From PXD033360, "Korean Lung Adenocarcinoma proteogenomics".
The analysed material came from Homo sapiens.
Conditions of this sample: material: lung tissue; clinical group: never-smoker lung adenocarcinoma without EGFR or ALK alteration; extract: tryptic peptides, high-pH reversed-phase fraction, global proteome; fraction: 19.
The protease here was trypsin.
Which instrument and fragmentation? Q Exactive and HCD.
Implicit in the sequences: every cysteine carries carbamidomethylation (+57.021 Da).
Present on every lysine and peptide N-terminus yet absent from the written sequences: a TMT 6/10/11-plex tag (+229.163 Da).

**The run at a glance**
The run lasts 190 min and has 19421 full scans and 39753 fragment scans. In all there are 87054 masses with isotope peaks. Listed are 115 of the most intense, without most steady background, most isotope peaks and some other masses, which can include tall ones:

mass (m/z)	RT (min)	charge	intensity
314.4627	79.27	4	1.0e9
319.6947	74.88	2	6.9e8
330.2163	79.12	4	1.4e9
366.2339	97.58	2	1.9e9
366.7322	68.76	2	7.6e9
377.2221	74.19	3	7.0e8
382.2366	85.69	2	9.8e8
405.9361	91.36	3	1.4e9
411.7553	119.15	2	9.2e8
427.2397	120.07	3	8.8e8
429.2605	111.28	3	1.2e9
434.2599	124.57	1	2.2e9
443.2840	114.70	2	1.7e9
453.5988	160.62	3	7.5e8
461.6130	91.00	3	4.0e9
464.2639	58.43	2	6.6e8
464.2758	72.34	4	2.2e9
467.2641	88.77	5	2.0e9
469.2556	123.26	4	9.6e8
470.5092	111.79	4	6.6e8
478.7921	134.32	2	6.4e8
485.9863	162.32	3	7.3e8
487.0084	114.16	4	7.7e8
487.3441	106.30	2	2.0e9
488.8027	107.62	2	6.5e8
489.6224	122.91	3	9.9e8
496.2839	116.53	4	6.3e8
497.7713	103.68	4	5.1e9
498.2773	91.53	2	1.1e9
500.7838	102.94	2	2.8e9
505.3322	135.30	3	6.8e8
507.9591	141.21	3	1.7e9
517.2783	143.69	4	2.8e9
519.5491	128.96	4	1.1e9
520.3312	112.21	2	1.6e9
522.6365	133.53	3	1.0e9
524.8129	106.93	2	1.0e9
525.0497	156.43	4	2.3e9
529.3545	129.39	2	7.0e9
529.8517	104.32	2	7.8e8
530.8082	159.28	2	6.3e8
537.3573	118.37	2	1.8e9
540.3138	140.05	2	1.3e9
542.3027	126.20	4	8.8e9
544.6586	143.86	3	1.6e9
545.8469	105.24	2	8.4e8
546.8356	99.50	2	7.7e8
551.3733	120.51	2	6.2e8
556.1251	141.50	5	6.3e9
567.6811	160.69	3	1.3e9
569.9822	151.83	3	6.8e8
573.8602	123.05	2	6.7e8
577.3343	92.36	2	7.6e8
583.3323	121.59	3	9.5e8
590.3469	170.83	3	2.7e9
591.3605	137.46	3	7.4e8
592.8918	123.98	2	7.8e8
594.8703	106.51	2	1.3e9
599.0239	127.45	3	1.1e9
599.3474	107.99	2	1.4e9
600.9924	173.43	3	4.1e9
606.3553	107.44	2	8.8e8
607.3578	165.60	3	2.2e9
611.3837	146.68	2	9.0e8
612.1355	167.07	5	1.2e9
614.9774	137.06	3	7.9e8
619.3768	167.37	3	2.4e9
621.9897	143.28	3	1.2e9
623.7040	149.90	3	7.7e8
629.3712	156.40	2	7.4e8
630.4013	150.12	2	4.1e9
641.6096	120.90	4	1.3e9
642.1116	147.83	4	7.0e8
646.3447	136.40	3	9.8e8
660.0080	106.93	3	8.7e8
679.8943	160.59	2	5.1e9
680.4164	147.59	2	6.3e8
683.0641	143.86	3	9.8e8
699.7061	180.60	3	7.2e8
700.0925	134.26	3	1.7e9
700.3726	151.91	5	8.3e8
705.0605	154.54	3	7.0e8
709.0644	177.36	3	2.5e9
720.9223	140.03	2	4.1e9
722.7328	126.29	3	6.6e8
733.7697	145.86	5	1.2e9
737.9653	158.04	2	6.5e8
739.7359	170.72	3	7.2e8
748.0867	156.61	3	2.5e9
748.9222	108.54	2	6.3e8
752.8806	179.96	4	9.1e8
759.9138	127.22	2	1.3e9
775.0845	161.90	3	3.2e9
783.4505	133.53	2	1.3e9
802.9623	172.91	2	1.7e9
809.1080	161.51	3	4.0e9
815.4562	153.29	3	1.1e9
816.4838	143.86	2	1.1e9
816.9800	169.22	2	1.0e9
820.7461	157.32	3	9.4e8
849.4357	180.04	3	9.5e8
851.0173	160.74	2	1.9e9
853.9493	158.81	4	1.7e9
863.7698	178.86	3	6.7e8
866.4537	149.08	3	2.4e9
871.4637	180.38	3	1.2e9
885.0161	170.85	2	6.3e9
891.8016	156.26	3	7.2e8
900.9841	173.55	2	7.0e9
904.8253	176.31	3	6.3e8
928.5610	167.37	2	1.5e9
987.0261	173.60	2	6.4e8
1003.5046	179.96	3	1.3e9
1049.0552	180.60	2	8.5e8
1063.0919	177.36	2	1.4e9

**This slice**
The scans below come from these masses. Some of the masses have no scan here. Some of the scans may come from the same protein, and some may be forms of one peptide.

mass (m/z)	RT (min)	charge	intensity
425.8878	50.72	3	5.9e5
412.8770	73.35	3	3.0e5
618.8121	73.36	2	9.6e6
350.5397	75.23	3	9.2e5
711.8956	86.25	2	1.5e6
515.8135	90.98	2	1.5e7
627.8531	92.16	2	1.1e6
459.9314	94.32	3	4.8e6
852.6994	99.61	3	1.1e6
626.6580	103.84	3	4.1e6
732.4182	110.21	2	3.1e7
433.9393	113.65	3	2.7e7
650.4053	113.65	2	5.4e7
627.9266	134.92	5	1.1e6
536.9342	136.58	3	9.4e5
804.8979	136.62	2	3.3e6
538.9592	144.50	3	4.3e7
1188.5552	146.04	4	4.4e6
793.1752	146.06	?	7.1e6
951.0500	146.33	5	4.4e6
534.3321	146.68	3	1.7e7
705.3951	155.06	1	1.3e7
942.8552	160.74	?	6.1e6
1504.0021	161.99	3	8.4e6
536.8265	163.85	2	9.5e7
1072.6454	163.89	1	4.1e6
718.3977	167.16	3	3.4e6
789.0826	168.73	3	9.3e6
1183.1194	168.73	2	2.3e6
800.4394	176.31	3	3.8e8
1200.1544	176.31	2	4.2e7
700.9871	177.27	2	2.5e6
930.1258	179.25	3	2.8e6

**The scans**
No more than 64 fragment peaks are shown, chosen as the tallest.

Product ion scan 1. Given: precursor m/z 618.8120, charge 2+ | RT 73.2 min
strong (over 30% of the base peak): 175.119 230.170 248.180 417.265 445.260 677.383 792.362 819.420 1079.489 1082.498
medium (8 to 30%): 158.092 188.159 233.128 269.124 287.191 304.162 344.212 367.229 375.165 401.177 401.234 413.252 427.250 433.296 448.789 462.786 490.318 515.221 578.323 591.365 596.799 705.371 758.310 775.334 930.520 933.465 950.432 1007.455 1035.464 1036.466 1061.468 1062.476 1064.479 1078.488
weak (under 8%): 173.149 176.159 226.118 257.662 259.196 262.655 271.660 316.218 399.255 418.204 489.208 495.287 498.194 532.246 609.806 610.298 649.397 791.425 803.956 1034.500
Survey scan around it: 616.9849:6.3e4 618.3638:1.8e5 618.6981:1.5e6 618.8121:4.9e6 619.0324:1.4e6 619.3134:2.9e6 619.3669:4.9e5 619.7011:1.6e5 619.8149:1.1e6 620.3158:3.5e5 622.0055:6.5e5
Annotation: 158.092: y1-NH3; 175.119: y1; 230.170: whole tag; 259.196: a1; 287.191: b1; 304.162: y2; 316.218: a2; 344.212: b2; 375.165: internal-PYN; 401.177: y3-NH3; 417.265: a3; 418.204: y3; 427.250: b3-H2O; 445.260: b3; 489.208: internal-PYNN; 515.221: y4-NH3; 532.246: y4; 609.806: parent-H2O++; 610.298: parent-NH3++; 677.383: a5; 705.371: b5; 775.334: y6-NH3; 791.425: a6; 792.362: y6; 819.420: b6; 933.465: b7; 950.432: y8
What it could be:
* GGTPYNNER	high
From: Cation-independent mannose-6-phosphate receptor (IGF2R, P11717)

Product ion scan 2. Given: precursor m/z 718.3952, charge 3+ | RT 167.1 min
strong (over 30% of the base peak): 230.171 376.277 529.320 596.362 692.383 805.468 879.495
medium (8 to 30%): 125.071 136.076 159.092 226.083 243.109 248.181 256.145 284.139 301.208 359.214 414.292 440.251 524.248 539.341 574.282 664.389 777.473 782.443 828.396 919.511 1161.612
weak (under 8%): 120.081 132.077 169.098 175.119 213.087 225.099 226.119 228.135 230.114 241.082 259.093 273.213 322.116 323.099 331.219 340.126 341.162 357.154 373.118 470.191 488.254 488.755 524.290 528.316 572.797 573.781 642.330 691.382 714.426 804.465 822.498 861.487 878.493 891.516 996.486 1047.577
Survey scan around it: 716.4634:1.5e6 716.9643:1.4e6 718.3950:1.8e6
Annotation: 136.076: immonium Y; 159.092: immonium W; 228.135: internal-IN; 230.171: whole tag; 243.109: internal-NQ; 256.145: internal-PW-CO; 273.213: a1; 284.139: internal-PW; 301.208: b1; 341.162: internal-PWG; 357.154: internal-NQN; 376.277: y1; 414.292: b2; 440.251: y5++; 529.320: b3; 539.341: y2; 596.362: y3; 664.389: a4; 692.383: b4; 777.473: a5; 782.443: y4; 805.468: b5; 879.495: y5; 891.516: a6; 919.511: b6; 1047.577: b7; 1161.612: b8
What it could be:
* AIDYINQNLPWGYK	high
From: Alpha-2-HS-glycoprotein (AHSG, P02765)

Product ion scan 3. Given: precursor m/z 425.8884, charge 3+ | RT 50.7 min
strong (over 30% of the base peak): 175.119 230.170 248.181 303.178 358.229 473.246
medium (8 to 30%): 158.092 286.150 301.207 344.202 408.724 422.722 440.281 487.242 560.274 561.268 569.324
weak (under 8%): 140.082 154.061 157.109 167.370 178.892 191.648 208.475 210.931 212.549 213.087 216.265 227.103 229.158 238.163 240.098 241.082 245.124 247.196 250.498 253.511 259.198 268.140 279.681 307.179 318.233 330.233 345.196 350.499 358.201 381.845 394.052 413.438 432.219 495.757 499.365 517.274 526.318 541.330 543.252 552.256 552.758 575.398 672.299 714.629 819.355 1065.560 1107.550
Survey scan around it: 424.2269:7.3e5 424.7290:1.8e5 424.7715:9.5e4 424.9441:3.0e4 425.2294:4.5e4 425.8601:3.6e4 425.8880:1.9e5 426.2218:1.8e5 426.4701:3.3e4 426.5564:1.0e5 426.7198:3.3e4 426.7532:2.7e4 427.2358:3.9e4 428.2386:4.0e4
Annotation: 157.109: y1-H2O; 158.092: y1-NH3; 175.119: y1; 229.158: b2++; 230.170: whole tag; 286.150: y2-NH3; 301.207: b1; 303.178: y2; 358.201: b4++; 422.722: b5++; 432.219: y3; 440.281: b2-NH3; 487.242: b6++; 543.252: y4-H2O; 561.268: y4; 569.324: b3-NH3; 672.299: y5-H2O; 819.355: y6
What it could be:
* AREEEEQR	high
From: Nexilin (NEXN, Q0ZGT2)

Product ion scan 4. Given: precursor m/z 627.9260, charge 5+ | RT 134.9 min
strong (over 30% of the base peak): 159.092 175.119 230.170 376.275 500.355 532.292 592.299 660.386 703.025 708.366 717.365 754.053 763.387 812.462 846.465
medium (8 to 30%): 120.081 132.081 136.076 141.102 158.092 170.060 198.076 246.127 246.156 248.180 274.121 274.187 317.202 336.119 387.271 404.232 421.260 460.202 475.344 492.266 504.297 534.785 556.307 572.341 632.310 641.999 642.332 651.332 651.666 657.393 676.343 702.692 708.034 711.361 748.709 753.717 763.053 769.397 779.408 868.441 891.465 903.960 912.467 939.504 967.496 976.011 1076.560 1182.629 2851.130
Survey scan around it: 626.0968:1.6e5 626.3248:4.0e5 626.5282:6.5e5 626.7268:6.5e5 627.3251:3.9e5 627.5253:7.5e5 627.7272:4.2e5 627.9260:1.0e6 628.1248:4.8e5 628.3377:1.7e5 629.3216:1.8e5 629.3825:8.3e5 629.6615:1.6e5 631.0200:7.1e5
Annotation: 120.081: immonium F; 158.092: y1-NH3; 159.092: immonium W; 175.119: y1; 230.170: whole tag; 246.127: internal-CL-CO; 274.121: internal-CL; 274.187: y2; 317.202: b1; 387.271: y3; 404.232: b2; 460.202: internal-WCL; 492.266: y7++; 500.355: y4; 504.297: a3; 532.292: b3; 534.785: b8++; 592.299: b9++; 632.310: b10-NH3++; 651.332: b16+++; 651.666: b16+++ M+1; 660.386: y5; 676.343: b11++; 717.365: b18+++; 763.053: b19+++; 763.387: b19+++ M+1; 846.465: y6; 891.465: y14++; 912.467: b7; 967.496: b16-H2O++
What it could be:
* SSQPPADRDPAPFRAEPTHWCLLVR isolated at M+3	high
From: Cleavage and polyadenylation specificity factor subunit 1 (CPSF1, Q10570)

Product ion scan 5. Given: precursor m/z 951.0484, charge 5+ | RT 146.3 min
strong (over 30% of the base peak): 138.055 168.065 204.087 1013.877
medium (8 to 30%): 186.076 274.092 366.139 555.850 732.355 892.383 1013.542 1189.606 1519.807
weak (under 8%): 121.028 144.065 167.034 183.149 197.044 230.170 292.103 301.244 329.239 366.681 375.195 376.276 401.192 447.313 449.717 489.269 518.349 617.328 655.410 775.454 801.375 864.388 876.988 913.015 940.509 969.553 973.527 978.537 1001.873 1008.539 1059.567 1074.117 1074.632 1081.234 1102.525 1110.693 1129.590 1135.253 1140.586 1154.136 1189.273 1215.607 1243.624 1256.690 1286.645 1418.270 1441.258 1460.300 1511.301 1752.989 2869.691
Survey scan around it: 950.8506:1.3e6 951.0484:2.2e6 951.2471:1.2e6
Annotation: 138.055: HexNAc fragment; 144.065: HexNAc fragment; 168.065: HexNAc-2H2O; 186.076: HexNAc-H2O; 204.087: HexNAc; 230.170: whole tag; 274.092: NeuAc-H2O; 292.103: NeuAc; 301.244: a1; 329.239: b1; 366.139: HexHexNAc; 376.276: y1; 447.313: y2; 489.269: b2; 518.349: y3; 555.850: y8++; 617.328: b3; 655.410: y4; 732.355: b4; 775.454: y12++; 864.388: a5; 892.383: b5; 1013.542: Y1+++; 1013.877: Y1+++ M+1; 1081.234: Y2+++; 1102.525: b7; 1110.693: y8; 1135.253: Y3+++; 1189.273: Y4+++; 1189.606: Y4+++ M+1; 1215.607: b8; 1286.645: b9; 1418.270: Y0++; 1519.807: Y1++
What it could be:
* VCQDCPLLAPLN(+1913.68)DTRVVHAAK isolated at M+2	fairly high
From: Alpha-2-HS-glycoprotein (AHSG, P02765)

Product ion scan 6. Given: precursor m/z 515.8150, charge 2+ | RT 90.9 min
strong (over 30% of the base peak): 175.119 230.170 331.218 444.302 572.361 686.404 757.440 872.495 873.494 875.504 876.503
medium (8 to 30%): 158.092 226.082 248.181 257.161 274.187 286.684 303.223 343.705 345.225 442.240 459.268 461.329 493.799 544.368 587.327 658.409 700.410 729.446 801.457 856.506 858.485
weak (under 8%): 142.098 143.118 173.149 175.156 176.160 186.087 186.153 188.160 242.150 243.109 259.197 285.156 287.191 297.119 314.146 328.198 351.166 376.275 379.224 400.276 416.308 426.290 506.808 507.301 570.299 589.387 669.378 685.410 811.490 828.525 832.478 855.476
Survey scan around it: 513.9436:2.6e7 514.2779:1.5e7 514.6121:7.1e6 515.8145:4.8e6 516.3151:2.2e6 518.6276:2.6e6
Annotation: 158.092: y1-NH3; 175.119: y1; 186.087: internal-NA; 230.170: whole tag; 242.150: internal-LQ; 243.109: internal-QN; 257.161: y2-NH3; 274.187: y2; 285.156: internal-NAV; 303.223: a1; 314.146: internal-QNA; 328.198: y3-NH3; 331.218: b1; 345.225: y3; 416.308: a2; 426.290: b2-H2O; 442.240: y4-NH3; 444.302: b2; 459.268: y4; 506.808: parent-H2O++; 507.301: parent-NH3++; 544.368: a3; 570.299: y5-NH3; 572.361: b3; 587.327: y5; 658.409: a4; 669.378: b4-NH3; 686.404: b4; 700.410: y6; 729.446: a5; 757.440: b5; 856.506: b6
What it could be:
* TLQNAVR	high
From: Cleavage and polyadenylation specificity factor subunit 1 (CPSF1, Q10570)

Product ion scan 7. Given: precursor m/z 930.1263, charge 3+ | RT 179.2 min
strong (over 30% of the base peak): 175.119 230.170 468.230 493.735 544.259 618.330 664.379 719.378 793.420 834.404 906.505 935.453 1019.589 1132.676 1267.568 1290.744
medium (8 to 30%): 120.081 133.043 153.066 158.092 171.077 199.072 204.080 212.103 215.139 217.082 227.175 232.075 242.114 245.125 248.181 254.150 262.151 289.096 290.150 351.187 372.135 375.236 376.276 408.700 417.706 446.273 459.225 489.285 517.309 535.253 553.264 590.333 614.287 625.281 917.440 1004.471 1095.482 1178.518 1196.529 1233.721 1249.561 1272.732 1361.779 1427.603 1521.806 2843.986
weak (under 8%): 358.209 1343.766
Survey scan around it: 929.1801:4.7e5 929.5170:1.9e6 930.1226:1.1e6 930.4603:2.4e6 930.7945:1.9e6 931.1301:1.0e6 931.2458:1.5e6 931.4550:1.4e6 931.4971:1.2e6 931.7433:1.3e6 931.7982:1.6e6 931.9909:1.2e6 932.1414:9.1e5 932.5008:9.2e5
Annotation: 120.081: immonium F; 133.043: immonium C(cam); 158.092: y1-NH3; 175.119: y1; 199.072: internal-TD-H2O; 204.080: internal-AC-CO; 215.139: internal-TL; 217.082: internal-TD; 227.175: internal-LI; 230.170: whole tag; 232.075: internal-AC; 245.125: y2-NH3; 262.151: y2; 289.096: internal-CAG; 290.150: internal-FAA; 358.209: y3-NH3; 375.236: y3; 446.273: y4; 489.285: b3; 517.309: y5; 590.333: a4; 618.330: b4; 664.379: y6; 719.378: b5; 793.420: y7; 834.404: b6; 906.505: y8; 917.440: b7-H2O; 935.453: b7; 1019.589: y9; 1095.482: b8; 1132.676: y10; 1178.518: b9-H2O; 1196.529: b9; 1233.721: y11; 1249.561: b10-H2O; 1267.568: b10; 1272.732: y12-H2O; 1290.744: y12; 1343.766: y13-H2O; 1361.779: y13; 1427.603: b11; 1521.806: y14
What it could be:
* TGTETDTCTACAGTLILEFAALSR	high
From: ER degradation-enhancing alpha-mannosidase-like protein 3 (EDEM3, Q9BZQ6)

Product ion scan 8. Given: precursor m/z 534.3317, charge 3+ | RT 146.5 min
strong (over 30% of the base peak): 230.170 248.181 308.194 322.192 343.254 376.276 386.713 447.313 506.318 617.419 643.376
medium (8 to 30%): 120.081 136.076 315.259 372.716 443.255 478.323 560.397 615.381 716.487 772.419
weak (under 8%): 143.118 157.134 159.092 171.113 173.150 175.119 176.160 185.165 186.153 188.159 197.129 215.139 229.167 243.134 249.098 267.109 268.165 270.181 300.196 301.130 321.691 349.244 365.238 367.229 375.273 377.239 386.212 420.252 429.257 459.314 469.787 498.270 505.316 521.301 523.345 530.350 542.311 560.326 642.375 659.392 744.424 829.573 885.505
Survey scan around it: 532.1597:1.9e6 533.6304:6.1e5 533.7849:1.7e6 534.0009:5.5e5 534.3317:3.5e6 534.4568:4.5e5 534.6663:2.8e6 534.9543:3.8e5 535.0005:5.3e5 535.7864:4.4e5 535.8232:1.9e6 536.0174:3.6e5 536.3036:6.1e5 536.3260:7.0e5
Annotation: 136.076: immonium Y; 143.118: internal-GL-CO; 171.113: internal-GL; 215.139: internal-EL-CO; 230.170: whole tag; 243.134: internal-EL; 249.098: internal-HE-H2O; 267.109: internal-HE; 270.181: internal-LVG; 301.130: internal-YH; 315.259: a1; 322.192: b3++; 343.254: b1; 376.276: y1; 386.713: b4++; 420.252: y9+++; 443.255: b5++; 447.313: y2; 478.323: a2; 506.318: b2; 521.301: b7++; 560.397: y3; 615.381: a3; 617.419: y4; 643.376: b3; 716.487: y5; 744.424: a4; 772.419: b4; 829.573: y6; 885.505: b5
What it could be:
* LYHELVGLAK	high
From: Rho GTPase-activating protein 45 (ARHGAP45, Q92619)

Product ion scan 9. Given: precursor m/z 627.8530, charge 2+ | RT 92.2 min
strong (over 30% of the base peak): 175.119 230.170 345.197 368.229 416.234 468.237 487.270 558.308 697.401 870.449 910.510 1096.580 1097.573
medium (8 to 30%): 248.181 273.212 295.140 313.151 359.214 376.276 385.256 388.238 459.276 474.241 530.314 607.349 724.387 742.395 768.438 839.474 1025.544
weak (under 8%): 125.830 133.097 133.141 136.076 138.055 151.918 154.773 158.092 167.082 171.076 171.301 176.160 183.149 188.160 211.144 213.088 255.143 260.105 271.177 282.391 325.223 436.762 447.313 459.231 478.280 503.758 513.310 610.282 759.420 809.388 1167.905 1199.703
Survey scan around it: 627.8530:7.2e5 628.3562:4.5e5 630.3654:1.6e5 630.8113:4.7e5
Annotation: 158.092: y1-NH3; 175.119: y1; 183.149: internal-PL-CO; 211.144: internal-PL; 230.170: whole tag; 271.177: y2-NH3; 295.140: internal-PSQ-H2O; 313.151: internal-PSQ; 345.197: b1; 368.229: y3-NH3; 385.256: y3; 388.238: a2; 416.234: b2; 459.276: a3; 487.270: b3; 513.310: y4; 530.314: a4; 558.308: b4; 697.401: y6; 724.387: b6-H2O; 742.395: b6; 768.438: y7; 839.474: y8; 870.449: b7; 910.510: y9
What it could be:
* DAAAPSQPLR	high
From: Cadherin-related family member 5 (CDHR5, Q9HBB8)

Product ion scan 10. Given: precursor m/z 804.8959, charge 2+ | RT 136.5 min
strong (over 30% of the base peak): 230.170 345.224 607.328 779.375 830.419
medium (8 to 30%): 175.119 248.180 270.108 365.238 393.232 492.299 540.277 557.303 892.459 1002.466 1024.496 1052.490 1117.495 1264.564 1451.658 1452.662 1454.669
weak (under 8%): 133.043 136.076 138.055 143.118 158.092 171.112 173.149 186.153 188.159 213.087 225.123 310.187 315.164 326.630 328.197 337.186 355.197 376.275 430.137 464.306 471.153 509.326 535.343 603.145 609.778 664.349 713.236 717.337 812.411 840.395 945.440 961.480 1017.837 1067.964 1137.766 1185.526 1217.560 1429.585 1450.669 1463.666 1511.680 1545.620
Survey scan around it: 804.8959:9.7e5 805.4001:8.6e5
Annotation: 133.043: immonium C(cam); 136.076: immonium Y; 143.118: internal-GI-CO; 158.092: y1-NH3; 171.112: internal-GI; 175.119: y1; 213.087: internal-PD; 230.170: whole tag; 270.108: internal-PDG; 328.197: y3-NH3; 345.224: y3; 365.238: a1; 393.232: b1; 430.137: internal-CPDG; 464.306: a2; 492.299: b2; 540.277: y5-NH3; 557.303: y5; 607.328: b3; 664.349: b4; 717.337: y6; 779.375: b5; 812.411: y7-H2O; 830.419: y7; 892.459: b6; 945.440: y8; 1002.466: y9; 1024.496: a7; 1052.490: b7; 1117.495: y10; 1264.564: b9
What it could be:
* YVDGDLCPDGIR	high
From: Cation-independent mannose-6-phosphate receptor (IGF2R, P11717)

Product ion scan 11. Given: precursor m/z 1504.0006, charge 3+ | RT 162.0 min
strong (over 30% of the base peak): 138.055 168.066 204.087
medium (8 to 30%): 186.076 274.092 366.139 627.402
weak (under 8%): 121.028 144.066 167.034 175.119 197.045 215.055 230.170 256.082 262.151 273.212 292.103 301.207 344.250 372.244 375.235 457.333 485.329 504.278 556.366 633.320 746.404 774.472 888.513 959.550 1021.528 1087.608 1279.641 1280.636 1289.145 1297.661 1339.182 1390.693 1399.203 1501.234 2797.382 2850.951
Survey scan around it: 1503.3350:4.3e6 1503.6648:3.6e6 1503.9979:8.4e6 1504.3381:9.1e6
Annotation: no ion series assigned
What it could be: unassigned

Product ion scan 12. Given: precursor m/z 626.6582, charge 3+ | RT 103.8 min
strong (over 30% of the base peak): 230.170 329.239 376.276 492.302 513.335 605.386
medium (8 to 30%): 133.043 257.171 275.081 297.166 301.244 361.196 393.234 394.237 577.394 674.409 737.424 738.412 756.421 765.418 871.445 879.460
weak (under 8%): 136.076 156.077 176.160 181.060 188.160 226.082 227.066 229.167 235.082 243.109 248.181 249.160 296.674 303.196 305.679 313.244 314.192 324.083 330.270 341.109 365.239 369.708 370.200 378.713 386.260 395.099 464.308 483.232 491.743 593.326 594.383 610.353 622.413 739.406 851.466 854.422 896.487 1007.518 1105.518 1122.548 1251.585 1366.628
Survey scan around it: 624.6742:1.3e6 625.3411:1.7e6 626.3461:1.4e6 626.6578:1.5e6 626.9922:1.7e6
Annotation: 133.043: immonium C(cam); 136.076: immonium Y; 230.170: whole tag; 243.109: internal-NQ; 257.171: y2++; 275.081: internal-CN; 301.244: a1; 305.679: y3-NH3++; 314.192: y3++; 329.239: b1; 369.708: y4-H2O++; 370.200: y4-NH3++; 376.276: y1; 378.713: y4++; 464.308: a2; 491.743: y6-NH3++; 492.302: b2; 513.335: y2; 577.394: a3; 605.386: b3; 610.353: y3-NH3; 737.424: a4; 738.412: y4-H2O; 756.421: y4; 765.418: b4; 851.466: a5; 854.422: y5-NH3; 871.445: y5; 879.460: b5; 1007.518: b6; 1105.518: b7-NH3; 1122.548: b7; 1251.585: b8
What it could be:
* VYLCNQDENHK	high
From: Desmocollin-2 (DSC2, Q02487)

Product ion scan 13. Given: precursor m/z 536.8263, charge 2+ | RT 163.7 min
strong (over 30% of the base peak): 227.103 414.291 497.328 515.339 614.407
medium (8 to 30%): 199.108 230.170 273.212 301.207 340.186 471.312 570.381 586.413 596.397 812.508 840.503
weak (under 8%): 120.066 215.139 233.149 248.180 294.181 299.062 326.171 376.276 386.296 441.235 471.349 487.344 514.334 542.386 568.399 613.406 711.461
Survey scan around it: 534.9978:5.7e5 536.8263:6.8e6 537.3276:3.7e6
Annotation: 120.066: y1; 199.108: internal-PE-CO; 215.139: y2-H2O; 227.103: internal-PE; 230.170: whole tag; 233.149: y2; 273.212: a1; 301.207: b1; 326.171: internal-VPE; 340.186: internal-PEL; 386.296: a2; 414.291: b2; 441.235: y4-H2O; 487.344: a3; 497.328: b3-H2O; 515.339: b3; 586.413: a4; 596.397: b4-H2O; 614.407: b4; 711.461: b5; 812.508: a6; 840.503: b6
What it could be:
* ALTVPELT	high
From: Tubulin beta-4B chain (TUBB4B, P68371) (or a close relative)

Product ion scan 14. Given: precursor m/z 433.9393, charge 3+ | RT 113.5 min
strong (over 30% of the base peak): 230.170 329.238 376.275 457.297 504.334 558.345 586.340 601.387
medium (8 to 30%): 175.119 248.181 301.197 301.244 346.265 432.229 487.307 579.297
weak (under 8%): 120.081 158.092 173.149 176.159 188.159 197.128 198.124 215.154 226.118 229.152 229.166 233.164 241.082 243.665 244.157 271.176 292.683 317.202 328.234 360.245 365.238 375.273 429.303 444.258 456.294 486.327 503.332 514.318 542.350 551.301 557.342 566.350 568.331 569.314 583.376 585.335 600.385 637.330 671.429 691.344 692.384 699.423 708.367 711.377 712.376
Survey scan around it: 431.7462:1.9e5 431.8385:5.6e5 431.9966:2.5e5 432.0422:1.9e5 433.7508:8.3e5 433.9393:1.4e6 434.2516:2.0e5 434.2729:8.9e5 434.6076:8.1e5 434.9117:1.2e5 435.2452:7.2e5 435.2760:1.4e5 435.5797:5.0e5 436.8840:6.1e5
Annotation: 198.124: internal-PQ-CO; 226.118: internal-PQ; 230.170: whole tag; 244.157: y2-NH3++; 292.683: y3-NH3++; 301.197: y3++; 301.244: a1; 329.238: b1; 376.275: y1; 429.303: a2; 457.297: b2; 486.327: y2-H2O; 487.307: y2-NH3; 504.334: y2; 558.345: a3; 568.331: b3-H2O; 569.314: b3-NH3; 583.376: y3-H2O; 586.340: b3; 601.387: y3; 671.429: a4; 699.423: b4
What it could be:
* VQEIPQK	high
From: GDP-mannose 4,6 dehydratase (GMDS, O60547)

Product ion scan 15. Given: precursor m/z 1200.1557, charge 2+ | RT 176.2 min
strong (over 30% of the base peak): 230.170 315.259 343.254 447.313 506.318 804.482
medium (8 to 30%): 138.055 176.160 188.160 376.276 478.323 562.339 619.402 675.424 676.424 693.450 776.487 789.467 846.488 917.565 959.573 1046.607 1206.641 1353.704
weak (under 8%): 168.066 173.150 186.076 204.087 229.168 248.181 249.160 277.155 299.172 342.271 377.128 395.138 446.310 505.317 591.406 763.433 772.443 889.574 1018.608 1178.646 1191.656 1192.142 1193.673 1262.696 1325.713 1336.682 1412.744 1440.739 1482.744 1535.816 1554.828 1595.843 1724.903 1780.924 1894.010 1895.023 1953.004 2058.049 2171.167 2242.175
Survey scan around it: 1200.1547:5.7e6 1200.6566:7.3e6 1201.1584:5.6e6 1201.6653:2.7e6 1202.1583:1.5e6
Annotation: 230.170: whole tag; 249.160: internal-YL-CO; 277.155: internal-YL; 299.172: internal-LGQ; 315.259: a1; 343.254: b1; 376.276: y1; 377.128: internal-CFS-H2O; 395.138: internal-CFS; 447.313: y2; 478.323: a2; 506.318: b2; 562.339: y3; 591.406: a3; 619.402: b3; 675.424: y4; 676.424: b4; 772.443: y5-NH3; 776.487: a5; 789.467: y5; 804.482: b5; 846.488: y6; 889.574: a6; 917.565: b6; 959.573: y7; 1018.608: a7; 1046.607: b7; 1178.646: a8; 1193.673: y9; 1206.641: b8; 1325.713: a9; 1336.682: b9-NH3; 1353.704: b9; 1412.744: a10; 1440.739: b10; 1482.744: y11; 1535.816: b11-H2O; 1595.843: y12; 1724.903: b13; 1780.924: y14; 1894.010: y15; 1895.023: y15 M+1; 1953.004: b15
What it could be:
* IYLGQLECFSLGNLDAK	high
From: GDP-mannose 4,6 dehydratase (GMDS, O60547)

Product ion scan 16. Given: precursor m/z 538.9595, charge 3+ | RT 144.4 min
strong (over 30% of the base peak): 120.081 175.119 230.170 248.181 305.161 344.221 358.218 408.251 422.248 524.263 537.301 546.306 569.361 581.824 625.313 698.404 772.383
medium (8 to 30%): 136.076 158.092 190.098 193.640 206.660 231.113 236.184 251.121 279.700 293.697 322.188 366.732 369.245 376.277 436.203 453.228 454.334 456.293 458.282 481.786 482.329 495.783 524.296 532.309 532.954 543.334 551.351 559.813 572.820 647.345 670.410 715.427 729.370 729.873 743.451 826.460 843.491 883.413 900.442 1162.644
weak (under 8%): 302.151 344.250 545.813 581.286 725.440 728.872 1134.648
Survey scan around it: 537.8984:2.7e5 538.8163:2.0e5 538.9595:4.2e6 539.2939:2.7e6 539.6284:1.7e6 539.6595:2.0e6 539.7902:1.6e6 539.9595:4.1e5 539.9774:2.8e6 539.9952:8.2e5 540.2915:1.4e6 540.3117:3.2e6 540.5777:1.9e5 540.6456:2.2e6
Annotation: 120.081: immonium F; 158.092: y1-NH3; 175.119: y1; 193.640: b1++; 230.170: whole tag; 293.697: b3++; 305.161: y2-NH3; 322.188: y2; 358.218: b4++; 422.248: b5++; 436.203: y3-NH3; 453.228: y3; 482.329: b2-NH3; 495.783: b6++; 524.263: y4; 532.954: parent-H2O+++; 537.301: b7-H2O++; 546.306: b7++; 569.361: b3-NH3; 572.820: b8-H2O++; 581.824: b8++; 625.313: y5; 647.345: b9++; 698.404: b4-NH3; 715.427: b4; 772.383: y6; 826.460: b5-NH3; 843.491: b5; 883.413: y7-NH3; 900.442: y7; 1134.648: a8; 1162.644: b8
What it could be:
* RISEQFTAMFR	high
From: Tubulin beta-4B chain (TUBB4B, P68371) (or a close relative)

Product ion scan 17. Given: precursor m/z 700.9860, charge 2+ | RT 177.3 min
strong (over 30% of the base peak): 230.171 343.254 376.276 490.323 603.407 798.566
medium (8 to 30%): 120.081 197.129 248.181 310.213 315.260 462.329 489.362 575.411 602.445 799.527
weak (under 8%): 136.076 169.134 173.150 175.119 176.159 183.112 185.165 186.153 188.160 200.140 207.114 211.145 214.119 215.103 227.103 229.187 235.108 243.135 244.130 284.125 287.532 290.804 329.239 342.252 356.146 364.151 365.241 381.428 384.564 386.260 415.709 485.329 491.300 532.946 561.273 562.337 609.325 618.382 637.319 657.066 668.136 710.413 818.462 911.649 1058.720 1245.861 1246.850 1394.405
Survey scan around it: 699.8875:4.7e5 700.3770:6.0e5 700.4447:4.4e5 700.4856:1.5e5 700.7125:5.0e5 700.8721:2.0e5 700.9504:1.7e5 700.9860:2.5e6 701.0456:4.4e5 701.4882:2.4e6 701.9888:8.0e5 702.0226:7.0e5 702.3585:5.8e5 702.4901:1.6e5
Annotation: 120.081: immonium F; 169.134: internal-PV-CO; 197.129: internal-PV; 211.145: internal-LP; 230.171: whole tag; 310.213: internal-LPV; 315.260: a1; 343.254: b1; 376.276: y1; 462.329: a2; 489.362: y2; 490.323: b2; 575.411: a3; 602.445: y3; 603.407: b3; 798.566: y5; 799.527: b5; 911.649: y6; 1058.720: y7
What it could be:
* LFLPVILK	high
From: Glucoside xylosyltransferase 2 (GXYLT2, A0PJZ3)

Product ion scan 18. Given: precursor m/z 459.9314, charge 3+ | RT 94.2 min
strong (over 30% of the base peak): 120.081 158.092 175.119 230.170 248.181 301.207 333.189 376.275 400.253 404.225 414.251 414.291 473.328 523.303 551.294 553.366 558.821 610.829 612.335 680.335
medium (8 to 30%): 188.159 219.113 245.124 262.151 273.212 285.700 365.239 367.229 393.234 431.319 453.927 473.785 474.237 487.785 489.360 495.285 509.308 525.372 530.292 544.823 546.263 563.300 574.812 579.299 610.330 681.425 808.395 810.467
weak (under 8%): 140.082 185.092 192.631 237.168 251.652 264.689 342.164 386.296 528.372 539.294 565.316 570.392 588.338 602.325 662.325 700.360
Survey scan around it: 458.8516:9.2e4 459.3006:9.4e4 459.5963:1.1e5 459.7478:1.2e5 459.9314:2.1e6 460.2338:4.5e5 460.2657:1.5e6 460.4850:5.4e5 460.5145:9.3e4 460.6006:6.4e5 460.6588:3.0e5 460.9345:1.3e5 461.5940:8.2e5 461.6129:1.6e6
Annotation: 120.081: immonium F; 158.092: y1-NH3; 175.119: y1; 219.113: internal-FA; 230.170: whole tag; 245.124: y2-NH3; 262.151: y2; 273.212: a1; 285.700: b3++; 301.207: b1; 333.189: y3; 386.296: a2; 404.225: y4; 414.251: b5++; 414.291: b2; 453.927: parent-H2O+++; 474.237: y8-NH3++; 487.785: b6++; 523.303: b7++; 530.292: y9-H2O++; 539.294: y9++; 551.294: y5; 553.366: b3-NH3; 558.821: b8++; 570.392: b3; 662.325: y6-H2O; 680.335: y6; 681.425: b4-NH3; 808.395: y7; 810.467: b5-NH3
What it could be:
* ALRQEFAASR	high
From: Isoform 3 of Coronin-7 (CORO7, P57737-3) (or a close relative)

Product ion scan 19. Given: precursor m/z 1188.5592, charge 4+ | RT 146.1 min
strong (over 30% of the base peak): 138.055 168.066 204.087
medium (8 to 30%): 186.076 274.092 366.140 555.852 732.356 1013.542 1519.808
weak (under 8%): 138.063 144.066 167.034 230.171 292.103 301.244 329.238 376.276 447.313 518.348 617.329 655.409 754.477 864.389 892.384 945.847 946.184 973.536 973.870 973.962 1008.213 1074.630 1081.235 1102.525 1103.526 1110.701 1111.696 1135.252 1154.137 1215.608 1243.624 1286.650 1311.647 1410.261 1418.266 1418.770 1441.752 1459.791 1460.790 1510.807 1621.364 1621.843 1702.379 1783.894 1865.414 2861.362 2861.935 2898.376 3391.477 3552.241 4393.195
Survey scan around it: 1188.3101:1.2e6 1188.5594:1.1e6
Annotation: 138.055: HexNAc fragment; 144.066: HexNAc fragment; 168.066: HexNAc-2H2O; 186.076: HexNAc-H2O; 204.087: HexNAc; 230.171: whole tag; 274.092: NeuAc-H2O; 292.103: NeuAc; 301.244: a1; 329.238: b1; 366.140: HexHexNAc; 376.276: y1; 447.313: y2; 518.348: y3; 555.852: y8++; 617.329: b3; 655.409: y4; 732.356: b4; 754.477: y5; 864.389: a5; 892.384: b5; 945.847: Y0+++; 946.184: Y0+++ M+1; 1013.542: Y1+++; 1081.235: Y2+++; 1102.525: b7; 1103.526: b7 M+1; 1110.701: y8; 1111.696: y8 M+1; 1135.252: Y3+++; 1215.608: b8; 1286.650: b9; 1418.266: Y0++; 1418.770: Y0++ M+1; 1519.808: Y1++; 1621.364: Y2++; 1702.379: Y3++
What it could be:
* VCQDCPLLAPLN(+1913.68)DTRVVHAAK isolated at M+2	fairly high
From: Alpha-2-HS-glycoprotein (AHSG, P02765)

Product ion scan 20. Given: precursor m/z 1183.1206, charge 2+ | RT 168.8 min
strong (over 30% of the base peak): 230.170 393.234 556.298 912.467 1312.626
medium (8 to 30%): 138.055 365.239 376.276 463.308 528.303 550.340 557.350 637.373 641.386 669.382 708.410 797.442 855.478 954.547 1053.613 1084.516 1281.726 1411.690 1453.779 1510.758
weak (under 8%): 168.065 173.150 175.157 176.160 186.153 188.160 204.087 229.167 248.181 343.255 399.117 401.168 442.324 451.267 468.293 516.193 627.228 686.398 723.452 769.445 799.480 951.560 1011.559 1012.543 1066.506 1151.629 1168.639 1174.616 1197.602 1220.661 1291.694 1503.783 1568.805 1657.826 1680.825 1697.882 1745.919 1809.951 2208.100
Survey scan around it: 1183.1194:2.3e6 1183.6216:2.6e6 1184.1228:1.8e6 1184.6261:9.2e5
Annotation: 230.170: whole tag; 365.239: a1; 376.276: y1; 393.234: b1; 401.168: internal-DGDL; 463.308: y2; 528.303: a2; 550.340: y3; 556.298: b2; 637.373: y4; 641.386: a3; 669.382: b3; 708.410: y5; 769.445: a4; 797.442: b4; 855.478: y6; 912.467: b5; 954.547: y7; 1053.613: y8; 1066.506: b7-H2O; 1084.516: b7; 1168.639: y9; 1174.616: parent-NH3++; 1197.602: b8; 1281.726: y10; 1312.626: b9; 1411.690: b10; 1453.779: y12; 1510.758: b11; 1568.805: y13; 1657.826: b12; 1809.951: y15
What it could be:
* YYLQDGDLDVVFASSSK	high
From: Cation-independent mannose-6-phosphate receptor (IGF2R, P11717)

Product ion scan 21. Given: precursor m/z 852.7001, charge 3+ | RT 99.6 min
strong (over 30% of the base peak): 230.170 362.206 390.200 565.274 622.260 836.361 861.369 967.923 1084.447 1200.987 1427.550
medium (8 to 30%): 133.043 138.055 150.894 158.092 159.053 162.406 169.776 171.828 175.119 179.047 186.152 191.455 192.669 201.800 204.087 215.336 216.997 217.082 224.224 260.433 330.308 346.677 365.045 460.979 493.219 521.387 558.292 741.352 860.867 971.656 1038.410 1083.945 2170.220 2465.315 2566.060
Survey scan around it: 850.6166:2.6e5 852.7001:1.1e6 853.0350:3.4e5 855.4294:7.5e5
Annotation: 133.043: immonium C(cam); 158.092: y1-NH3; 175.119: y1; 217.082: internal-DT; 230.170: whole tag; 362.206: a1; 390.200: b1; 493.219: y4; 558.292: b3; 565.274: b8++; 622.260: y5; 836.361: y7; 860.867: b13++; 967.923: b15++; 1038.410: y9; 1083.945: y19++; 1084.447: y19++ M+1; 1427.550: y12
What it could be:
* CPAGWRGDTCQSDVDECSAR	fairly high
From: Epidermal growth factor-like protein 7 (EGFL7, Q9UHF1)

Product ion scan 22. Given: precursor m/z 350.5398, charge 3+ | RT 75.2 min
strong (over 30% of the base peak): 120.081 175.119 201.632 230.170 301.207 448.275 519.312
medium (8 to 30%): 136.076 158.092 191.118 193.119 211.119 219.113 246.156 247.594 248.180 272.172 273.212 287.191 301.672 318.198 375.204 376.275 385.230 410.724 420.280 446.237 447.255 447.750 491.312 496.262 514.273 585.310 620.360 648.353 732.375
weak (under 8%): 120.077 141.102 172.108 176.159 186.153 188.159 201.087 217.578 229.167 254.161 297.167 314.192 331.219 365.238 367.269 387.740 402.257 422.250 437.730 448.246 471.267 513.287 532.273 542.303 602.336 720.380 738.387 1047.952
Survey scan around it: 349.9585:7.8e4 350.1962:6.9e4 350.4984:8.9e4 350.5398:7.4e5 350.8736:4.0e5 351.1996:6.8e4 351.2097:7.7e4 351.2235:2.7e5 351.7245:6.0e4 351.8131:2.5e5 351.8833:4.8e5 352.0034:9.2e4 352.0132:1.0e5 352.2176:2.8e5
Annotation: 120.081: immonium F; 158.092: y1-NH3; 175.119: y1; 191.118: internal-FA-CO; 193.119: y3-NH3++; 201.087: internal-AE; 201.632: y3++; 219.113: internal-FA; 230.170: whole tag; 273.212: a1; 301.207: b1; 301.672: y5++; 314.192: y2-NH3; 331.219: y2; 375.204: y6++; 385.230: y3-NH3; 402.257: y3; 420.280: a2; 448.275: b2; 491.312: a3; 513.287: y4-H2O; 514.273: y4-NH3; 519.312: b3; 585.310: y5-NH3; 602.336: y5; 620.360: a4; 648.353: b4; 732.375: y6-NH3
What it could be:
* AFAEARR	high
From: Nexilin (NEXN, Q0ZGT2)

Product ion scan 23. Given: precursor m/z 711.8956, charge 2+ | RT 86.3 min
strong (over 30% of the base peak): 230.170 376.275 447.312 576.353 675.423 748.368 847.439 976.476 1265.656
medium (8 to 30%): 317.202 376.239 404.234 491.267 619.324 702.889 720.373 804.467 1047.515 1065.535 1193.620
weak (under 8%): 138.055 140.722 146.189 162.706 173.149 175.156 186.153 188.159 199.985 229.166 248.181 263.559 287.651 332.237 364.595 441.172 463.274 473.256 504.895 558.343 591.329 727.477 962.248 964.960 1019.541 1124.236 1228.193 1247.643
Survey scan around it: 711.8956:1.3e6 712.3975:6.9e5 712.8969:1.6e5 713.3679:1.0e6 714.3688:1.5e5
Annotation: 230.170: whole tag; 317.202: b1; 376.239: a2; 376.275: y1; 404.234: b2; 447.312: y2; 463.274: a3; 473.256: b3-H2O; 491.267: b3; 558.343: y3-H2O; 576.353: y3; 591.329: a4; 619.324: b4; 675.423: y4; 702.889: parent-H2O++; 720.373: a5; 748.368: b5; 804.467: y5; 847.439: b6; 976.476: b7; 1047.515: b8
What it could be:
* SSSQEVEAK	high
From: WD repeat-containing protein 75 (WDR75, Q8IWA0)

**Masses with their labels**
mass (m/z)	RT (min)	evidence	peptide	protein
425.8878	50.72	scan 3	AREEEEQR	NEXN
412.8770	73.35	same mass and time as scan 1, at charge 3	GGTPYNNER	IGF2R
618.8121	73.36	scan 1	GGTPYNNER	IGF2R
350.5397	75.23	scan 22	AFAEARR	NEXN
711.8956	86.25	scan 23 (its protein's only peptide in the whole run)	SSSQEVEAK	WDR75 (rests on one peptide)
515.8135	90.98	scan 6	TLQNAVR	CPSF1
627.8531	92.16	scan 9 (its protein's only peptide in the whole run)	DAAAPSQPLR	CDHR5 (rests on one peptide)
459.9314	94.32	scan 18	ALRQEFAASR	CORO7 (or a close relative)
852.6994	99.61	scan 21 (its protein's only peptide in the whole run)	CPAGWRGDTCQSDVDECSAR	EGFL7 (rests on one peptide)
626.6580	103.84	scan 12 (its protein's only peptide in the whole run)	VYLCNQDENHK	DSC2 (rests on one peptide)
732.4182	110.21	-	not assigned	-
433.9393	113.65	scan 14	VQEIPQK	GMDS
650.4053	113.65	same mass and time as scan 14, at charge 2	VQEIPQK	GMDS
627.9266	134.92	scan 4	SSQPPADRDPAPFRAEPTHWCLLVR isolated at M+3	CPSF1
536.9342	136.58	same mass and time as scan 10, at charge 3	YVDGDLCPDGIR	IGF2R
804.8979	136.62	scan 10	YVDGDLCPDGIR	IGF2R
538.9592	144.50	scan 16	RISEQFTAMFR	TUBB4B (or a close relative)
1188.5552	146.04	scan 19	VCQDCPLLAPLN(+1913.68)DTRVVHAAK isolated at M+2	AHSG
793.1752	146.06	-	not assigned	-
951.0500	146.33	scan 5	VCQDCPLLAPLN(+1913.68)DTRVVHAAK isolated at M+2	AHSG
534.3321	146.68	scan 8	LYHELVGLAK	ARHGAP45
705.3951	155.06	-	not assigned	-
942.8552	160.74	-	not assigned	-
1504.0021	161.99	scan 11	not assigned	-
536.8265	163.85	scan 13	ALTVPELT	TUBB4B (or a close relative)
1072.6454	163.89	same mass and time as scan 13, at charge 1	ALTVPELT	TUBB4B (or a close relative)
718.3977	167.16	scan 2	AIDYINQNLPWGYK	AHSG
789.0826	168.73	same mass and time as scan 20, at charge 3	YYLQDGDLDVVFASSSK	IGF2R
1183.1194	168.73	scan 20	YYLQDGDLDVVFASSSK	IGF2R
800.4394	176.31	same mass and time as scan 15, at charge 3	IYLGQLECFSLGNLDAK	GMDS
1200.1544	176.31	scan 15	IYLGQLECFSLGNLDAK	GMDS
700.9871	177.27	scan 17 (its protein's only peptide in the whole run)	LFLPVILK	GXYLT2 (rests on one peptide)
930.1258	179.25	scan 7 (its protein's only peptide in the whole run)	TGTETDTCTACAGTLILEFAALSR	EDEM3 (rests on one peptide)

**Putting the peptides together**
- Scans 1, 10 and 20: 3 peptides of Cation-independent mannose-6-phosphate receptor (IGF2R, P11717). These scans cover residues 711-719, 1455-1466 and 2215-2231 of its 2491 residues.
- Scans 2, 5 and 19: 2 peptides of Alpha-2-HS-glycoprotein (AHSG, P02765). These scans cover residues 44-57 and 145-165 of its 367 residues.
- Scans 3 and 22: 2 peptides of Nexilin (NEXN, Q0ZGT2). These scans cover residues 343-349 and 523-530 of its 675 residues.
- Scans 4 and 6: 2 peptides of Cleavage and polyadenylation specificity factor subunit 1 (CPSF1, Q10570). These scans cover residues 765-789 and 1390-1396 of its 1443 residues.
- Scans 13 and 16: 2 peptides of Tubulin beta-4B chain (TUBB4B, P68371). These scans cover residues 283-290 and 380-390 of its 445 residues. Each could also come from a close relative.
- Scans 14 and 15: 2 peptides of GDP-mannose 4,6 dehydratase (GMDS, O60547). These scans cover residues 162-168 and 230-246 of its 372 residues.